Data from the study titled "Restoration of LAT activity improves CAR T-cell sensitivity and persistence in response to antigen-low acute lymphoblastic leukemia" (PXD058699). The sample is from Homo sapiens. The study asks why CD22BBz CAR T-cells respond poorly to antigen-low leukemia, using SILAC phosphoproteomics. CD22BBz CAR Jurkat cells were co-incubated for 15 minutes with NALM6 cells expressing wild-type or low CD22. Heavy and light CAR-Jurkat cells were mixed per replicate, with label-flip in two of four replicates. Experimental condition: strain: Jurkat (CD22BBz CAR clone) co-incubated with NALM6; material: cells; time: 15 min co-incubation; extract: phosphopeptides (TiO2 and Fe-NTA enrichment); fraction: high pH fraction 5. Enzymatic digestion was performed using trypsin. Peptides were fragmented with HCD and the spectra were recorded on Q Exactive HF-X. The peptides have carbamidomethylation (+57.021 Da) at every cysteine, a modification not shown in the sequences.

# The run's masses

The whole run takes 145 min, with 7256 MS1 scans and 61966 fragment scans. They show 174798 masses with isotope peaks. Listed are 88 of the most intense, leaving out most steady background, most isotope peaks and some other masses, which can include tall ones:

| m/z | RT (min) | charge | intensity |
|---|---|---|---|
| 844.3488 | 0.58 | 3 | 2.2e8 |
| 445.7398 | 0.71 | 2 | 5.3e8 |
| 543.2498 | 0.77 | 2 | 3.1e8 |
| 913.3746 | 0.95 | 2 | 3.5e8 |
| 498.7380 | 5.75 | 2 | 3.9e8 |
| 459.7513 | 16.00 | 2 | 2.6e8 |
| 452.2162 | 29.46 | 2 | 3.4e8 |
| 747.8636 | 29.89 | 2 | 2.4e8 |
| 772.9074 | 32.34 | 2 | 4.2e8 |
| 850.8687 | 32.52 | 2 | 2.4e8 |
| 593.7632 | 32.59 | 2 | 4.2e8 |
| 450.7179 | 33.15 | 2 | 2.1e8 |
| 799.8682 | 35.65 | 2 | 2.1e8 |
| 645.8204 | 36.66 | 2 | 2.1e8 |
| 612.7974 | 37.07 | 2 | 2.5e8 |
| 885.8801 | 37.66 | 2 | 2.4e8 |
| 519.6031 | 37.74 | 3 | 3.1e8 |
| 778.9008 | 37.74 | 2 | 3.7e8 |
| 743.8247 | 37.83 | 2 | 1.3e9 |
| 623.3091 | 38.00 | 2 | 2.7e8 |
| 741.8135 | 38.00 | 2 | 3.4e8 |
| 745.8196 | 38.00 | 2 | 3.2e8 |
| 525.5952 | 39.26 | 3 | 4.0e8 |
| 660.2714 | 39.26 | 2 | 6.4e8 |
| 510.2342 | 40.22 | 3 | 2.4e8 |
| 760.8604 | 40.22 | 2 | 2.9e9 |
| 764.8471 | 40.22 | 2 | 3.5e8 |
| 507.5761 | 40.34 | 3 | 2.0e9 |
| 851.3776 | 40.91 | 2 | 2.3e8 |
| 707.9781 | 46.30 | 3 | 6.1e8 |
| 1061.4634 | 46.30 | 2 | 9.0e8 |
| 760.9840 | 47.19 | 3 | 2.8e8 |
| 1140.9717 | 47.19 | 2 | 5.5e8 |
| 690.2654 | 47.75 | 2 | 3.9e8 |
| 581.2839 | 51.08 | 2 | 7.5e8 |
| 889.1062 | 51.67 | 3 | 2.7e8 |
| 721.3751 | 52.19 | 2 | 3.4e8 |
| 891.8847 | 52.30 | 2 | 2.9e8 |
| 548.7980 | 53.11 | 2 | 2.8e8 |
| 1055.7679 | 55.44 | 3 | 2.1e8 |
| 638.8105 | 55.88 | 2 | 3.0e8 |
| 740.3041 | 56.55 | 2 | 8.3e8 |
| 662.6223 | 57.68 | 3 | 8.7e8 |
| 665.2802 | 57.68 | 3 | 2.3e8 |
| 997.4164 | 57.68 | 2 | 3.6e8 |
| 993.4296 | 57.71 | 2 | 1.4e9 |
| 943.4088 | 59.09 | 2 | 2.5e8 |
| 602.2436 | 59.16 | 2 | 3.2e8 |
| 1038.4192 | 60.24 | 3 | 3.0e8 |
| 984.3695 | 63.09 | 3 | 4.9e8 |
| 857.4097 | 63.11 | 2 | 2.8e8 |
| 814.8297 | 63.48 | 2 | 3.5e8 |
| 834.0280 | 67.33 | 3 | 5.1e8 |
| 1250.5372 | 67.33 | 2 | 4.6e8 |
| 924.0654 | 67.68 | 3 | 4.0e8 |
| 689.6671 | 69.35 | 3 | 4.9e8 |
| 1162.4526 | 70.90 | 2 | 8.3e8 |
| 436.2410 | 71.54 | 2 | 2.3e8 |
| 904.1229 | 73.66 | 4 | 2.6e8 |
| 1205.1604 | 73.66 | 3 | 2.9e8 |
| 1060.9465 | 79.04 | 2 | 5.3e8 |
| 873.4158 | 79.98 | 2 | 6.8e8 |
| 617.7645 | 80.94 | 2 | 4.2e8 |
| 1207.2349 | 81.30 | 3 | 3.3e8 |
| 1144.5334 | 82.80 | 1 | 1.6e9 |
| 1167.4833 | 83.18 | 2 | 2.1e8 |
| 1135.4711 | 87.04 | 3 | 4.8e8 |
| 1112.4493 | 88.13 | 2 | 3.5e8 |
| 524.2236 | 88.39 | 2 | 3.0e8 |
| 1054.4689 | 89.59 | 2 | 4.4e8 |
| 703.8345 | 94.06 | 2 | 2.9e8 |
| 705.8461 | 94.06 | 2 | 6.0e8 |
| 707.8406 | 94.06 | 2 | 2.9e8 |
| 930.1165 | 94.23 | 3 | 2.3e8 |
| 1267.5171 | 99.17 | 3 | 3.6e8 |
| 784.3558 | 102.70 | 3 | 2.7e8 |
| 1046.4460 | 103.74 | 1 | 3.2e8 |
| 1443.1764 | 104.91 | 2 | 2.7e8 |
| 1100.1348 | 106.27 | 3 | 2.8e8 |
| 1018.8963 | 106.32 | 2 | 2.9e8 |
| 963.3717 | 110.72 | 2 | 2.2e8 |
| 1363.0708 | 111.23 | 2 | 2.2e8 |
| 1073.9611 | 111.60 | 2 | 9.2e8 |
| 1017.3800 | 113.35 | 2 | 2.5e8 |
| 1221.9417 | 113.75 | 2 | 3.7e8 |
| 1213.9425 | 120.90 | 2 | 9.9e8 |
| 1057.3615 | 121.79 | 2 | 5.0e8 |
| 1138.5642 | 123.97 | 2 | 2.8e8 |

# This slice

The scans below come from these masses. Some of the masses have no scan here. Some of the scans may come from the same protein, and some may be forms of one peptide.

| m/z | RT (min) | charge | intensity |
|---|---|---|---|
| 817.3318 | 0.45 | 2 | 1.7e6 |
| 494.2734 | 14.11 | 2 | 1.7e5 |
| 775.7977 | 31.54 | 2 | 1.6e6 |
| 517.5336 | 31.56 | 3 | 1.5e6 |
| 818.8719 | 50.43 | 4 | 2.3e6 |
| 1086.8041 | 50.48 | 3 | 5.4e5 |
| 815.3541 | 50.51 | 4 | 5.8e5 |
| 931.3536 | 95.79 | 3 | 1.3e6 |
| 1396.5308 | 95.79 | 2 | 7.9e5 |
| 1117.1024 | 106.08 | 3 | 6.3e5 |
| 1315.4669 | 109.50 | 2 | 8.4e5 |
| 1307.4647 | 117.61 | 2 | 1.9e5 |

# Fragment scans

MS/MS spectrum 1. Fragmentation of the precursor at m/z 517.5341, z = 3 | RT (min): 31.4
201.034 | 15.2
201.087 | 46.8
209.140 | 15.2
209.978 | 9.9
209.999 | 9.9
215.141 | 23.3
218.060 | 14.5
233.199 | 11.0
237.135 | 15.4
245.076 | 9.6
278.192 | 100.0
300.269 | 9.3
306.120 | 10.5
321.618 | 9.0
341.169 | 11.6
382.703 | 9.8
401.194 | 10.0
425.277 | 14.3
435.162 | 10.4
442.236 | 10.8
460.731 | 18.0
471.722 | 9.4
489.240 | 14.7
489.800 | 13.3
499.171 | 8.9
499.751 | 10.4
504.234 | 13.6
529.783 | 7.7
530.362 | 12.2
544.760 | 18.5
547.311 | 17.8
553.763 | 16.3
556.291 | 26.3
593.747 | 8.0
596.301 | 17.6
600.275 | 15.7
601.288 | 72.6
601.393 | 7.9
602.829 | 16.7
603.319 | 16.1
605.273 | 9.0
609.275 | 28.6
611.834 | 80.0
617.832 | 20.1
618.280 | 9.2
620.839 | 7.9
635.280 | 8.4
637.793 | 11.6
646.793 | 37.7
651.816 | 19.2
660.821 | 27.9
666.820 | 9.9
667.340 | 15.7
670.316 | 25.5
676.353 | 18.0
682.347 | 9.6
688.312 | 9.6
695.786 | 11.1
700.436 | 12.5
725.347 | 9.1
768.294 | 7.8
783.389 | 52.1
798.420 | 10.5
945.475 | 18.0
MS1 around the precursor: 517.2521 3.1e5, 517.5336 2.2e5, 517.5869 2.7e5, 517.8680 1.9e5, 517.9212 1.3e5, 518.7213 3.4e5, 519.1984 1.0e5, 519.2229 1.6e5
Annotated peaks:
y2 +CR[+6.0201]	341.169
y3 +Y	504.234
y4 +P	601.288
y5 +S[+79.9663]	768.294
y11^2+	695.786
b2 +CG	218.060
y5-H3PO4	670.316
y6-H3PO4	783.389
y7-H3PO4^2+	460.731
y8-H3PO4^2+	489.240
y9-H3PO4^2+	553.763
y9-H2O^2+	593.747
y10-H3PO4^2+	618.280
y11-H3PO4^2+	646.793
Possible sequences:
1. CGEEGHLS[+79.9663]PYCR[+6.0201] - 99%

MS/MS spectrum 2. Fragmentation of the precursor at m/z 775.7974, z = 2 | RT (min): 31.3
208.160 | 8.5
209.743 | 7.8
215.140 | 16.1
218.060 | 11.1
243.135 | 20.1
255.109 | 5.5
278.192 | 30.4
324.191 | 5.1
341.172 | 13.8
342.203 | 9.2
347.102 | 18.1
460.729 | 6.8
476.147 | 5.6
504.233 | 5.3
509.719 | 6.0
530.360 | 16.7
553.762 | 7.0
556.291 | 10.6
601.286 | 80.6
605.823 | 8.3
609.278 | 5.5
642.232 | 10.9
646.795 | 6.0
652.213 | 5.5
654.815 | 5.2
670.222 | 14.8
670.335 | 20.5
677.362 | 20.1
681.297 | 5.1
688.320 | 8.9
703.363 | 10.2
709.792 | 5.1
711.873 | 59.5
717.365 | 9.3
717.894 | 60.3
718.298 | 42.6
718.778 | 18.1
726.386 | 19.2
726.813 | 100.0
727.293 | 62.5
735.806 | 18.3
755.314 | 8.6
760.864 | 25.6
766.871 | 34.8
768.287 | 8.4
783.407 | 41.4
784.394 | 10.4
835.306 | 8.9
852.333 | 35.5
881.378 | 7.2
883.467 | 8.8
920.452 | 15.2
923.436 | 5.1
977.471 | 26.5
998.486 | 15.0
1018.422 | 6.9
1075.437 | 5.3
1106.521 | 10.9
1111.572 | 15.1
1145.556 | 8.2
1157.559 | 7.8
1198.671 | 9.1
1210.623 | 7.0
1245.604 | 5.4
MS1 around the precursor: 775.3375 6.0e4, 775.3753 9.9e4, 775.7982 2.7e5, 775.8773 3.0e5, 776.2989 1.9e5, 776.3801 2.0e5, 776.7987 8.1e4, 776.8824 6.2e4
Same neutral mass as scan 1, at another charge and at about the same time. The peaks in common include that scan's b2, y2, y3, y4 and y5.
Annotated peaks:
y2 +CR[+6.0201]	341.172
y3 +Y	504.233
y4 +P	601.286
y5 +S[+79.9663]	768.287
y6 +L	881.378
y7 +H	1018.422
y7^2+	509.719
y8 +G	1075.437
b2 +CG	218.060
b3 +E	347.102
b4 +E	476.147
b6 +GH	670.222
y7-H3PO4	920.452
y7-H3PO4^2+	460.729
y8-H3PO4	977.471
y9-H3PO4	1106.521
y9-H3PO4^2+	553.762
y11-H3PO4^2+	646.795
b6-H2O	652.213
b8-H3PO4	852.333
a6	642.232
parent-H3PO4^2+	726.813
Possible sequences:
1. CGEEGHLS[+79.9663]PYCR[+6.0201] - 99%

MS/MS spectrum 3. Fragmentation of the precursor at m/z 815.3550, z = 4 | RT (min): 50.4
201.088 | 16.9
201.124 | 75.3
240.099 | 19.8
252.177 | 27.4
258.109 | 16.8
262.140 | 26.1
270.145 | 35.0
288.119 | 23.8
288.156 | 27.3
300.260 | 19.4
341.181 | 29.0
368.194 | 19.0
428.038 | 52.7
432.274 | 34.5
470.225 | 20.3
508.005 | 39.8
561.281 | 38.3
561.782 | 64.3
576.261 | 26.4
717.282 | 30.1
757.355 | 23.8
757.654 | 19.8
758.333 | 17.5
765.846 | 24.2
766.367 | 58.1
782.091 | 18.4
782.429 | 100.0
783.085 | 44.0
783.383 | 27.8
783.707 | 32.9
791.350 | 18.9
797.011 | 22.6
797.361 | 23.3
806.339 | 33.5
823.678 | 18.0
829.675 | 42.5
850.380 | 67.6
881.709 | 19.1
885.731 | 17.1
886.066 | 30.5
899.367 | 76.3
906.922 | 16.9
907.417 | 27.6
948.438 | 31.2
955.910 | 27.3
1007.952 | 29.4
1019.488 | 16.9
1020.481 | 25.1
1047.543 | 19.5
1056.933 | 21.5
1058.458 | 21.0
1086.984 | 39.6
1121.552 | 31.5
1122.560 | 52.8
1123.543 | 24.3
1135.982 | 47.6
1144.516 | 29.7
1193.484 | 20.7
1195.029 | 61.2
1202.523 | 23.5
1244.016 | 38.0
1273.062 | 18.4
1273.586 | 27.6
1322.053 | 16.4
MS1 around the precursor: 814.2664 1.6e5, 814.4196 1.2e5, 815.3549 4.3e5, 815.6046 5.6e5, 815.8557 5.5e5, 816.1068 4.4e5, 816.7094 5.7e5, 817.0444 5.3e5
Annotated peaks:
y2 +DK	262.140
y5 +NAE	576.261
y8 +KED	948.438
y15^2+	899.367
y16^2+ +I	955.910
y18^2+ +SD	1056.933
y20^2+ +GT	1135.982
y20^3+	757.654
y21^2+ +D	1193.484
y22^2+ +T	1244.016
y22^3+	829.675
y24^2+ +GV	1322.053
y24^3+	881.709
b2 +SL	201.124
b3 +S	288.156
y15-H3PO4^2+	850.380
y16-H3PO4^2+	906.922
y20-H3PO4^2+	1086.984
y22-H3PO4^2+	1195.029
y24-H3PO4^2+	1273.062
b3-H2O	270.145
b4-H2O	341.181
b5-H2O	470.225
int(AE)	201.088
int(EQ-H2O)	240.099
int(EQ)	258.109
int(SAE)	288.119
y16-H3PO4^2+ M+1	907.417
Possible sequences:
1. SLSAEQGVTDGTSDIPERGNT[+79.9663]DKEDNAEDK - 90%

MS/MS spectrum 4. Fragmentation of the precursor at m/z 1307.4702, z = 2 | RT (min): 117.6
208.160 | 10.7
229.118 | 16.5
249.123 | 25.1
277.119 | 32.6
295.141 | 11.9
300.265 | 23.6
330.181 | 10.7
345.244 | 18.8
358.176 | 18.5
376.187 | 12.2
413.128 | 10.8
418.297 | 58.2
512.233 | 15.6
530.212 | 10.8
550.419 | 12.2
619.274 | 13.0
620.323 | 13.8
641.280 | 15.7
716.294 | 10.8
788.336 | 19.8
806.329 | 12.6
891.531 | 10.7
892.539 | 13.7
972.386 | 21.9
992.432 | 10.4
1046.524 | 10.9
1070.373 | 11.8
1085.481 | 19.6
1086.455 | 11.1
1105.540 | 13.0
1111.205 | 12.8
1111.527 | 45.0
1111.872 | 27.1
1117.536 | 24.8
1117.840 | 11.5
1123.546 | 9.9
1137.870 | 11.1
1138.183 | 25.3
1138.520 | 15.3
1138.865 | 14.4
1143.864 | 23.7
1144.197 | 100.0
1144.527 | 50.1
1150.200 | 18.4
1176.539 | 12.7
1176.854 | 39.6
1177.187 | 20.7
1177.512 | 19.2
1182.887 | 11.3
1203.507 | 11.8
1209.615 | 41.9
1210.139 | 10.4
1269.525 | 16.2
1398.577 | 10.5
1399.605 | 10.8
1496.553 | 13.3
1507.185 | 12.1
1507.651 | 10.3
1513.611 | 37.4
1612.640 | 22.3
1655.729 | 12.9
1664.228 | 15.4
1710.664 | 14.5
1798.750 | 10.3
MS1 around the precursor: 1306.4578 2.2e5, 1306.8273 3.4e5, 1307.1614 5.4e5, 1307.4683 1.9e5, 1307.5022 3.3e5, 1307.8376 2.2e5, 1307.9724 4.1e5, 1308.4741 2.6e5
Annotated peaks:
y4	512.233
y5 +E	641.280
y6 +F	788.336
y8 +S[+79.9663]D	1070.373
b2 +EF	277.119
b3 +V	376.187
b7	806.329
y8-H3PO4	972.386
y9-H3PO4	1085.481
y12-H3PO4	1496.553
y14-H3PO4	1710.664
b3-H2O	358.176
a2	249.123
Possible sequences:
1. EFVEDGEVDES[+79.9663]DIS[+79.9663]DFEDMDK[+4.0251] - 90%

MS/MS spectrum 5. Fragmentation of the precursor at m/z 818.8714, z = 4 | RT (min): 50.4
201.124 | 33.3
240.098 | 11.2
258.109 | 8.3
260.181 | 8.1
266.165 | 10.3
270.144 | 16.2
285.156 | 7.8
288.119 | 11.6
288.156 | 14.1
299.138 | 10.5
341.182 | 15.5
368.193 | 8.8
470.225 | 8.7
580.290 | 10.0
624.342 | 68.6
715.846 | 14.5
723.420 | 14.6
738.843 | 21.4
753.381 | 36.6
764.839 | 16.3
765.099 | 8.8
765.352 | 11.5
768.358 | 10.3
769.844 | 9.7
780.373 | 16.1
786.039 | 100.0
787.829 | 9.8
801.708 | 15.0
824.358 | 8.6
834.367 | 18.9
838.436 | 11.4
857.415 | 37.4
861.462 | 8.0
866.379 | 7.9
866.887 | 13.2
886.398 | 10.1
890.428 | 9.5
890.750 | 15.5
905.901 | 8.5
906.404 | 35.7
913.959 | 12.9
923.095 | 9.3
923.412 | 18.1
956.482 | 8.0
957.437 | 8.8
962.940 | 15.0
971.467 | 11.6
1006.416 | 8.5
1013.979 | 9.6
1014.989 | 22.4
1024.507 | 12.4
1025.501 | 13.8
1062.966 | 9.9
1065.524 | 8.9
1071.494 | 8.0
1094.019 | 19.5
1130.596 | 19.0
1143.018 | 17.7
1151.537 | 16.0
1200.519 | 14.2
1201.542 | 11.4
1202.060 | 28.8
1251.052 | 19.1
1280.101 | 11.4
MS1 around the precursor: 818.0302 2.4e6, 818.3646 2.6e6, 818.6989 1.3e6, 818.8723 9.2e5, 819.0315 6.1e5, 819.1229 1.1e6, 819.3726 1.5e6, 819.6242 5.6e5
Compared with scan 3, the neutral mass is about 14.07 Da heavier. Shared peaks include that scan's b2 and b3. Shifted by that mass, divided by the ion's charge: scan 3's y15^2+ to 906.404, y16^2+ to 962.940, y20^2+ to 1143.018, y21^2+ to 1200.519, y22^2+ to 1251.052.
Annotated peaks:
y2 +DK[+4.0251]	266.165
y5 +NAE	580.290
y7 +ED	824.358
y8 +K[+4.0251]	956.482
y9 +D	1071.494
y15^2+	906.404
y16^2+ +I	962.940
y20^2+	1143.018
y21^2+ +D	1200.519
y22^2+ +T	1251.052
y22^3+	834.367
y24^3+ +GV	886.398
b2 +SL	201.124
b3 +S	288.156
y15-H3PO4^2+	857.415
y16-H3PO4^2+	913.959
y17-H3PO4^2+	971.467
y18-H3PO4^2+	1014.989
y19-H3PO4^2+	1065.524
y20-H3PO4^2+	1094.019
y21-H3PO4^2+	1151.537
y22-H3PO4^2+	1202.060
y24-H3PO4^2+	1280.101
b3-H2O	270.144
b4-H2O	341.182
b5-H2O	470.225
int(EQ-H2O)	240.098
int(EQ)	258.109
int(QGV)	285.156
int(SAE)	288.119
Possible sequences:
1. SLSAEQGVTDGTSDIPER[+6.0201]GNT[+79.9663]DK[+4.0251]EDNAEDK[+4.0251] - 99%

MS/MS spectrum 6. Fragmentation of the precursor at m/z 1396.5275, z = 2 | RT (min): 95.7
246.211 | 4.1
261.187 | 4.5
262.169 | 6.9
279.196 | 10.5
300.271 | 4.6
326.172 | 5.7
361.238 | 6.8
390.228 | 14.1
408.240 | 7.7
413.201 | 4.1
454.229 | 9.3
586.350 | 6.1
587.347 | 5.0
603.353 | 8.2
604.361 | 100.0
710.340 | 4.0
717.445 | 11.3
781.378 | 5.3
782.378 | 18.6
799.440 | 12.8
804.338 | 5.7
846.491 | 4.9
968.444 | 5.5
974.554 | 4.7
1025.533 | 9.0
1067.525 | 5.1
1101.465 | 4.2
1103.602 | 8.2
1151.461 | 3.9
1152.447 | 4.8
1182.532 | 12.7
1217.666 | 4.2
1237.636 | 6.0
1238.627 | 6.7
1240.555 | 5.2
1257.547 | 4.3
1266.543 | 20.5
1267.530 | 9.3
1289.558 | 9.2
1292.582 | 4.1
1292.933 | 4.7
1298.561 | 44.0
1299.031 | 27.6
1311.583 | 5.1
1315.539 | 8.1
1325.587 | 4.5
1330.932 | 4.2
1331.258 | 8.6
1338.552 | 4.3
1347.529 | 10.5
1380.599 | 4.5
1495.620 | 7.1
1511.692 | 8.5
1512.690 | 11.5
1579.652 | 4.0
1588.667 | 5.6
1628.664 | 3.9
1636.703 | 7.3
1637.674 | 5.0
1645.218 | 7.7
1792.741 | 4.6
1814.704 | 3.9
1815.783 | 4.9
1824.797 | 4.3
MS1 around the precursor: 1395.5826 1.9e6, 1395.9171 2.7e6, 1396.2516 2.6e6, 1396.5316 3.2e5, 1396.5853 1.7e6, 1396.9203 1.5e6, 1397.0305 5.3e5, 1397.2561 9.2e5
Annotated peaks:
y3 +M[+15.9949]DK[+4.0251]	413.201
y6 +FED	804.338
b6	782.378
b8 +GE	968.444
b10 +VD	1182.532
b11 +E	1311.583
y9-H3PO4	1101.465
b12-H3PO4	1380.599
b13-H3PO4	1495.620
parent-H3PO4^2+	1347.529
Possible sequences:
1. R[+6.0201]EFVEDGEVDES[+79.9663]DIS[+79.9663]DFEDM[+15.9949]DK[+4.0251] - 90%

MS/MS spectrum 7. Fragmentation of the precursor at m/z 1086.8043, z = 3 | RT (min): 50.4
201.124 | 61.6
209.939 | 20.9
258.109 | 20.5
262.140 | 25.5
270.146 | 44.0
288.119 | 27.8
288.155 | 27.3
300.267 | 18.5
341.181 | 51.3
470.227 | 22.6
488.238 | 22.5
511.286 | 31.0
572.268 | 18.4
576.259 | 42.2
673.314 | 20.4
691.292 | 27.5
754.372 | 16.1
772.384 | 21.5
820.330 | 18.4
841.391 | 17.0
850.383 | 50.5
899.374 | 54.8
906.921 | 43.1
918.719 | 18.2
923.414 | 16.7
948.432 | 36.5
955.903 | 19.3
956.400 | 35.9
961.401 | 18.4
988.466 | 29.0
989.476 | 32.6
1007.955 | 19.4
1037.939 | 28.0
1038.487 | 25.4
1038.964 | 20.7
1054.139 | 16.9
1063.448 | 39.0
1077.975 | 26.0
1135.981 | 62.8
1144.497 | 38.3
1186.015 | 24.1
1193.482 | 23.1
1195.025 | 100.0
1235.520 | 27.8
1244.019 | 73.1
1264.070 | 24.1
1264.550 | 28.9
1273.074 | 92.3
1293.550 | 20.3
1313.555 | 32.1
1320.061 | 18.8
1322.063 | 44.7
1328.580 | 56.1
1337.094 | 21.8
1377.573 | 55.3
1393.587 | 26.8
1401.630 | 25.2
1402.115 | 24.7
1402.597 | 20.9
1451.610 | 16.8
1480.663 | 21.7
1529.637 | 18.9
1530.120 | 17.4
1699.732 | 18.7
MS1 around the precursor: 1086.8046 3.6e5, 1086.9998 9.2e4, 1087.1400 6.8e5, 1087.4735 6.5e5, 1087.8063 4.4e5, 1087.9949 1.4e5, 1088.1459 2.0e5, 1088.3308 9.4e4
Same neutral mass as scan 3, in a different charge state and at about the same time. Shared peaks include that scan's y5, y8, y15^2+, y16^2+, y20^2+, y21^2+, y22^2+ and y24^2+.
Annotated peaks:
y2 +DK	262.140
y5 +NAE	576.259
y6 +D	691.292
y7 +E	820.330
y8 +K	948.432
y9 +D	1063.448
y15^2+	899.374
y16^2+ +I	955.903
y20^2+	1135.981
y21^2+ +D	1193.482
y22^2+ +T	1244.019
y23^2+ +V	1293.550
y24^2+ +G	1322.063
y28^2+	1529.637
b2 +SL	201.124
b3 +S	288.155
b5 +AE	488.238
b7 +QG	673.314
b8 +V	772.384
b10 +TD	988.466
b20^2+	1007.955
y15-H3PO4	1699.732
y15-H3PO4^2+	850.383
y16-H3PO4^2+	906.921
y21-H3PO4^2+	1144.497
y22-H3PO4^2+	1195.025
y22-NH3^2+	1235.520
y24-H3PO4^2+	1273.074
y24-NH3^2+	1313.555
y25-H3PO4^2+	1337.094
y25-NH3^2+	1377.573
y26-H3PO4^2+	1401.630
y28-H3PO4^2+	1480.663
b3-H2O	270.146
b4-H2O	341.181
b5-H2O	470.227
b8-H2O	754.372
parent-H3PO4^3+	1054.139
int(EQ)	258.109
int(SAE)	288.119
y16^2+ M+1	956.400
b10 M+1	989.476
Possible sequences:
1. SLSAEQGVTDGTSDIPERGNT[+79.9663]DKEDNAEDK - 99%

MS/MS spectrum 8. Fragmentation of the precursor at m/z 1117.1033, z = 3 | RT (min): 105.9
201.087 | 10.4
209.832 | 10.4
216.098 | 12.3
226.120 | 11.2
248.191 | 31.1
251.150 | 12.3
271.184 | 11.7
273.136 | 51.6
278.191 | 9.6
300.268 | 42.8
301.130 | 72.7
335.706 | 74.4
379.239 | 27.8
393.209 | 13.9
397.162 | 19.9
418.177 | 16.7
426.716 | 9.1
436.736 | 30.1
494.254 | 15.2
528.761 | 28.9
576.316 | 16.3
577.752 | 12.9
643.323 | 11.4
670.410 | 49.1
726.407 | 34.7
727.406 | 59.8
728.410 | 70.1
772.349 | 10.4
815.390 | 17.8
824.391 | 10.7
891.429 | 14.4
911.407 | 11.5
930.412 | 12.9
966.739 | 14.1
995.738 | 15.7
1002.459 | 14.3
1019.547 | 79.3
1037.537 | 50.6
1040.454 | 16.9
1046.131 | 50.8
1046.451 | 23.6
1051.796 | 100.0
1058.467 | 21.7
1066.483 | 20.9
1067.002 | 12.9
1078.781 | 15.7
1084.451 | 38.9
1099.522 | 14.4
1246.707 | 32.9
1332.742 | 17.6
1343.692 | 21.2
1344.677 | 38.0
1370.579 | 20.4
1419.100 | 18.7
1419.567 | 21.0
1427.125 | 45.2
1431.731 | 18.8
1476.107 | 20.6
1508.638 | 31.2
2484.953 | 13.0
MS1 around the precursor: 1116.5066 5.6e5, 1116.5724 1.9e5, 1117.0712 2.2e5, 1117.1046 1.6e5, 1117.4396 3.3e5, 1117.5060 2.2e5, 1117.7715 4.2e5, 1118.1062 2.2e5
Annotated peaks:
y3 +PTR[+6.0201]	379.239
y4^2+ +R[+6.0201]	271.184
y5 +E	670.410
y5^2+	335.706
y7^2+ +SD	436.736
y8^2+ +D	494.254
y9^2+ +S[+79.9663]	577.752
b2 +HY	301.130
y9-H3PO4^2+	528.761
y14-H3PO4^2+	824.391
y23-H3PO4^2+	1419.100
y24-H3PO4^2+	1476.107
b3-H2O	397.162
a2	273.136
parent-H3PO4^3+	1084.451
Possible sequences:
1. HYNS[+79.9663]FEEDELMEFSELDS[+79.9663]DSDER[+6.0201]PTR[+6.0201] - 85%

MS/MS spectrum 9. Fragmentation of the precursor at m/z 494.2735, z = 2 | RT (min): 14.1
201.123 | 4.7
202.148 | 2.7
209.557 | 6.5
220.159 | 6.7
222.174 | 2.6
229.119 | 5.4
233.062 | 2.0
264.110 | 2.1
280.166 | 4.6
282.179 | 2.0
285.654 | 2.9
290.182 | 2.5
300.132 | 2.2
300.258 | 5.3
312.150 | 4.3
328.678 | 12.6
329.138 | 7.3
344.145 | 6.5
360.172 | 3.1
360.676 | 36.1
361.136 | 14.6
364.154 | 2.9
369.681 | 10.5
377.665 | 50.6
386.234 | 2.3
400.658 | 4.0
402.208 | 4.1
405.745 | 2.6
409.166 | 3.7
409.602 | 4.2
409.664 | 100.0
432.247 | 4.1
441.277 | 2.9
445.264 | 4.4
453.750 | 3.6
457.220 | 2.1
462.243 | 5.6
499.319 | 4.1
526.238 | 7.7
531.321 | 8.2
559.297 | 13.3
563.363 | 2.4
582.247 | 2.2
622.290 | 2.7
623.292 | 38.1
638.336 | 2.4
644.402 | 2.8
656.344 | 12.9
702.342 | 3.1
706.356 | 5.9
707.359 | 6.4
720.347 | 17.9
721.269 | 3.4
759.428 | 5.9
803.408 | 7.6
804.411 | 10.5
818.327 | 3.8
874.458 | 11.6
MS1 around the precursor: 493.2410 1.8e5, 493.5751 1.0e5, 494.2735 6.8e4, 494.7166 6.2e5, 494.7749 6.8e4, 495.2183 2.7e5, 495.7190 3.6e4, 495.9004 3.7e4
Annotated peaks:
y4	432.247
y5 +V	531.321
y6 +I	644.402
y7 +D	759.428
y8 +D	874.458
b2 +ID	229.119
b3 +D	344.145
a2	201.123
Possible sequences:
1. IDDIVSGHK[+4.0251] - 75%

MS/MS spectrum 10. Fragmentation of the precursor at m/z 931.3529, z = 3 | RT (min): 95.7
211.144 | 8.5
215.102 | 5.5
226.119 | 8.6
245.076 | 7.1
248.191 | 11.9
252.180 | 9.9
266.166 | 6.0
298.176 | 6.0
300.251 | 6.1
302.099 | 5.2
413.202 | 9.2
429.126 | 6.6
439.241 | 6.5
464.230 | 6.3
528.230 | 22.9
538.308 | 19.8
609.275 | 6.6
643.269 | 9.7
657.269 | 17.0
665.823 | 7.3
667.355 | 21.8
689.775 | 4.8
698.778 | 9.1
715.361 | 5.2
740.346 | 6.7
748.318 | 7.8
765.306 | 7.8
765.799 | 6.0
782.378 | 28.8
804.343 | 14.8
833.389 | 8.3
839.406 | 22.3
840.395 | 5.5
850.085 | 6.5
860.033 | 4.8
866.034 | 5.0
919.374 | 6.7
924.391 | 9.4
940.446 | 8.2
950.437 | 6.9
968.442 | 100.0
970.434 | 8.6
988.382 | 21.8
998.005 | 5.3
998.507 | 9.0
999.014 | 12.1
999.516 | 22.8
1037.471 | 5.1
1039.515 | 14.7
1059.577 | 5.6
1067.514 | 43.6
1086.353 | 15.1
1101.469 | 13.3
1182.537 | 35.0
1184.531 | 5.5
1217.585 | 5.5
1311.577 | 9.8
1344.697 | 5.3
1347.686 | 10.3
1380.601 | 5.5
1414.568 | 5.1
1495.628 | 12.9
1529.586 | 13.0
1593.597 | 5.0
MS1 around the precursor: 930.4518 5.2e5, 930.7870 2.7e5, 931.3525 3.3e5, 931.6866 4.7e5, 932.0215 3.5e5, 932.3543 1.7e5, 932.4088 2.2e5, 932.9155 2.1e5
The same neutral mass as scan 6, at another charge and at about the same time. The peaks in common include that scan's b6, b8, b10, b11, y3 and y6.
Annotated peaks:
y2 +DK[+4.0251]	266.166
y3 +M[+15.9949]	413.202
y4 +D	528.230
y5 +E	657.269
y6 +F	804.343
y7 +D	919.374
y8 +S[+79.9663]	1086.353
b3 +R[+6.0201]EF	439.241
b4 +V	538.308
b5 +E	667.355
b6 +D	782.378
b7 +G	839.406
b8 +E	968.442
b9 +V	1067.514
b10 +D	1182.537
b11 +E	1311.577
b13 +S[+79.9663]D	1593.597
y4-CH4SO	464.230
y6-CH4SO	740.346
y8-H3PO4	988.382
y9-H3PO4	1101.469
b8-H2O	950.437
b12-H3PO4	1380.601
b13-H3PO4	1495.628
b13-H3PO4^2+	748.318
a8	940.446
a9	1039.515
int(VD)	215.102
int(ED)	245.076
int(EDG)	302.099
Possible sequences:
1. R[+6.0201]EFVEDGEVDES[+79.9663]DIS[+79.9663]DFEDM[+15.9949]DK[+4.0251] - 99%

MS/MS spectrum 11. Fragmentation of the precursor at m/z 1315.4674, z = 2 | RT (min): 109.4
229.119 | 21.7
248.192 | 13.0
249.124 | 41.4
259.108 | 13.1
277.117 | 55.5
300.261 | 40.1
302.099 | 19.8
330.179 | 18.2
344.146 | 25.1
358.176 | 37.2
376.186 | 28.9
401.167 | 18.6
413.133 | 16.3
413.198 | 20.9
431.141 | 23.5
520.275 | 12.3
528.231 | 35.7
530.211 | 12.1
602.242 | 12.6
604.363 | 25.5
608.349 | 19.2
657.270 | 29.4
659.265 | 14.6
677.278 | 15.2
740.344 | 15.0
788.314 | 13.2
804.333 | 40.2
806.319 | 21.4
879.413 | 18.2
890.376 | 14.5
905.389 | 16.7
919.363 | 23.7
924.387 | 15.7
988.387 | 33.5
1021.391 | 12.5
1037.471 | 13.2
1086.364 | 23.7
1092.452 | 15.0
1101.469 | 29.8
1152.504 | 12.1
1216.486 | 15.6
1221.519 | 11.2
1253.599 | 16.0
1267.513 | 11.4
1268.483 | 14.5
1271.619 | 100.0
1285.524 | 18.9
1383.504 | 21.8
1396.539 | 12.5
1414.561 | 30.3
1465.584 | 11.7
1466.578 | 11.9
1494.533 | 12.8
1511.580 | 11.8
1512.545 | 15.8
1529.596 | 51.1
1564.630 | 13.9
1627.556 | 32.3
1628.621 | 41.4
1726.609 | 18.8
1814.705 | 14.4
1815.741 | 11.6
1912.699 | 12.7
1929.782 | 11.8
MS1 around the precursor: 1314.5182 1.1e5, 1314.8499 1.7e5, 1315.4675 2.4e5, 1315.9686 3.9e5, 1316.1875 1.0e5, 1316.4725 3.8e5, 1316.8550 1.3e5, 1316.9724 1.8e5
Relative to scan 4, this peptide measures about 15.99 Da heavier. Shared peaks include scan 4's b2, b3 and b7. Shifted by that mass: that scan's y4 to 528.231, y5 to 657.270, y6 to 804.333, y8 to 1086.364.
Annotated peaks:
y3 +M[+15.9949]DK[+4.0251]	413.198
y4 +D	528.231
y5 +E	657.270
y6 +F	804.333
y7 +D	919.363
y8 +S[+79.9663]	1086.364
b2 +EF	277.117
b3 +V	376.186
b6 +EDG	677.278
b7 +E	806.319
b8 +V	905.389
y6-CH4SO	740.344
y8-H3PO4	988.387
y9-H3PO4	1101.469
y10-H3PO4	1216.486
y11-H3PO4	1383.504
y12-H3PO4	1512.545
y13-H3PO4	1627.556
y16-H3PO4	1912.699
b2-H2O	259.108
b3-H2O	358.176
b5-H2O	602.242
b6-H2O	659.265
b7-H2O	788.314
a2	249.124
int(VE)	229.119
int(EDG)	302.099
int(VED)	344.146
int(VEDG)	401.167
int(EDGE)	431.141
Possible sequences:
1. EFVEDGEVDES[+79.9663]DIS[+79.9663]DFEDM[+15.9949]DK[+4.0251] - 99%

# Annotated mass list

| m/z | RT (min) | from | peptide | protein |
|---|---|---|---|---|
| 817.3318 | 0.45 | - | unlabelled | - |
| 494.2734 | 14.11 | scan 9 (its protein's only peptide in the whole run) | IDDIVSGHK[+4.0251] (uncertain) | CCT3, if the peptide is right (rests on one peptide) |
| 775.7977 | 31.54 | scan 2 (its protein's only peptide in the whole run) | CGEEGHLS[+79.9663]PYCR[+6.0201] | ZCCHC3 (rests on one peptide) |
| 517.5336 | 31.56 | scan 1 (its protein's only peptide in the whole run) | CGEEGHLS[+79.9663]PYCR[+6.0201] | ZCCHC3 (rests on one peptide) |
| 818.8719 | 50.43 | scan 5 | SLSAEQGVTDGTSDIPER[+6.0201]GNT[+79.9663]DK[+4.0251]EDNAEDK[+4.0251] | CHD6 |
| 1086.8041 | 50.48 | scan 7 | SLSAEQGVTDGTSDIPERGNT[+79.9663]DKEDNAEDK | CHD6 |
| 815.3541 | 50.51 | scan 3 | SLSAEQGVTDGTSDIPERGNT[+79.9663]DKEDNAEDK | CHD6 |
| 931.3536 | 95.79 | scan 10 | R[+6.0201]EFVEDGEVDES[+79.9663]DIS[+79.9663]DFEDM[+15.9949]DK[+4.0251] | MAK16 |
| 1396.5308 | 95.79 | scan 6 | R[+6.0201]EFVEDGEVDES[+79.9663]DIS[+79.9663]DFEDM[+15.9949]DK[+4.0251] | MAK16 |
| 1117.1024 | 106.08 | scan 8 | HYNS[+79.9663]FEEDELMEFSELDS[+79.9663]DSDER[+6.0201]PTR[+6.0201] | CHD6 |
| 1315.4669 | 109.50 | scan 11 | EFVEDGEVDES[+79.9663]DIS[+79.9663]DFEDM[+15.9949]DK[+4.0251] | MAK16 |
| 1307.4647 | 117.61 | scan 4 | EFVEDGEVDES[+79.9663]DIS[+79.9663]DFEDMDK[+4.0251] | MAK16 |

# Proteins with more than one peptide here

- Scans 3, 5, 7 and 8: 2 peptides of Chromodomain-helicase-DNA-binding protein 6 (CHD6, Q8TD26). These scans cover residues 1056-1081 and 1319-1348 of its 2715 residues.
- Scans 4, 6, 10 and 11: 2 peptides of Protein MAK16 homolog (MAK16, Q9BXY0). These scans cover residues 218-239 of its 300 residues.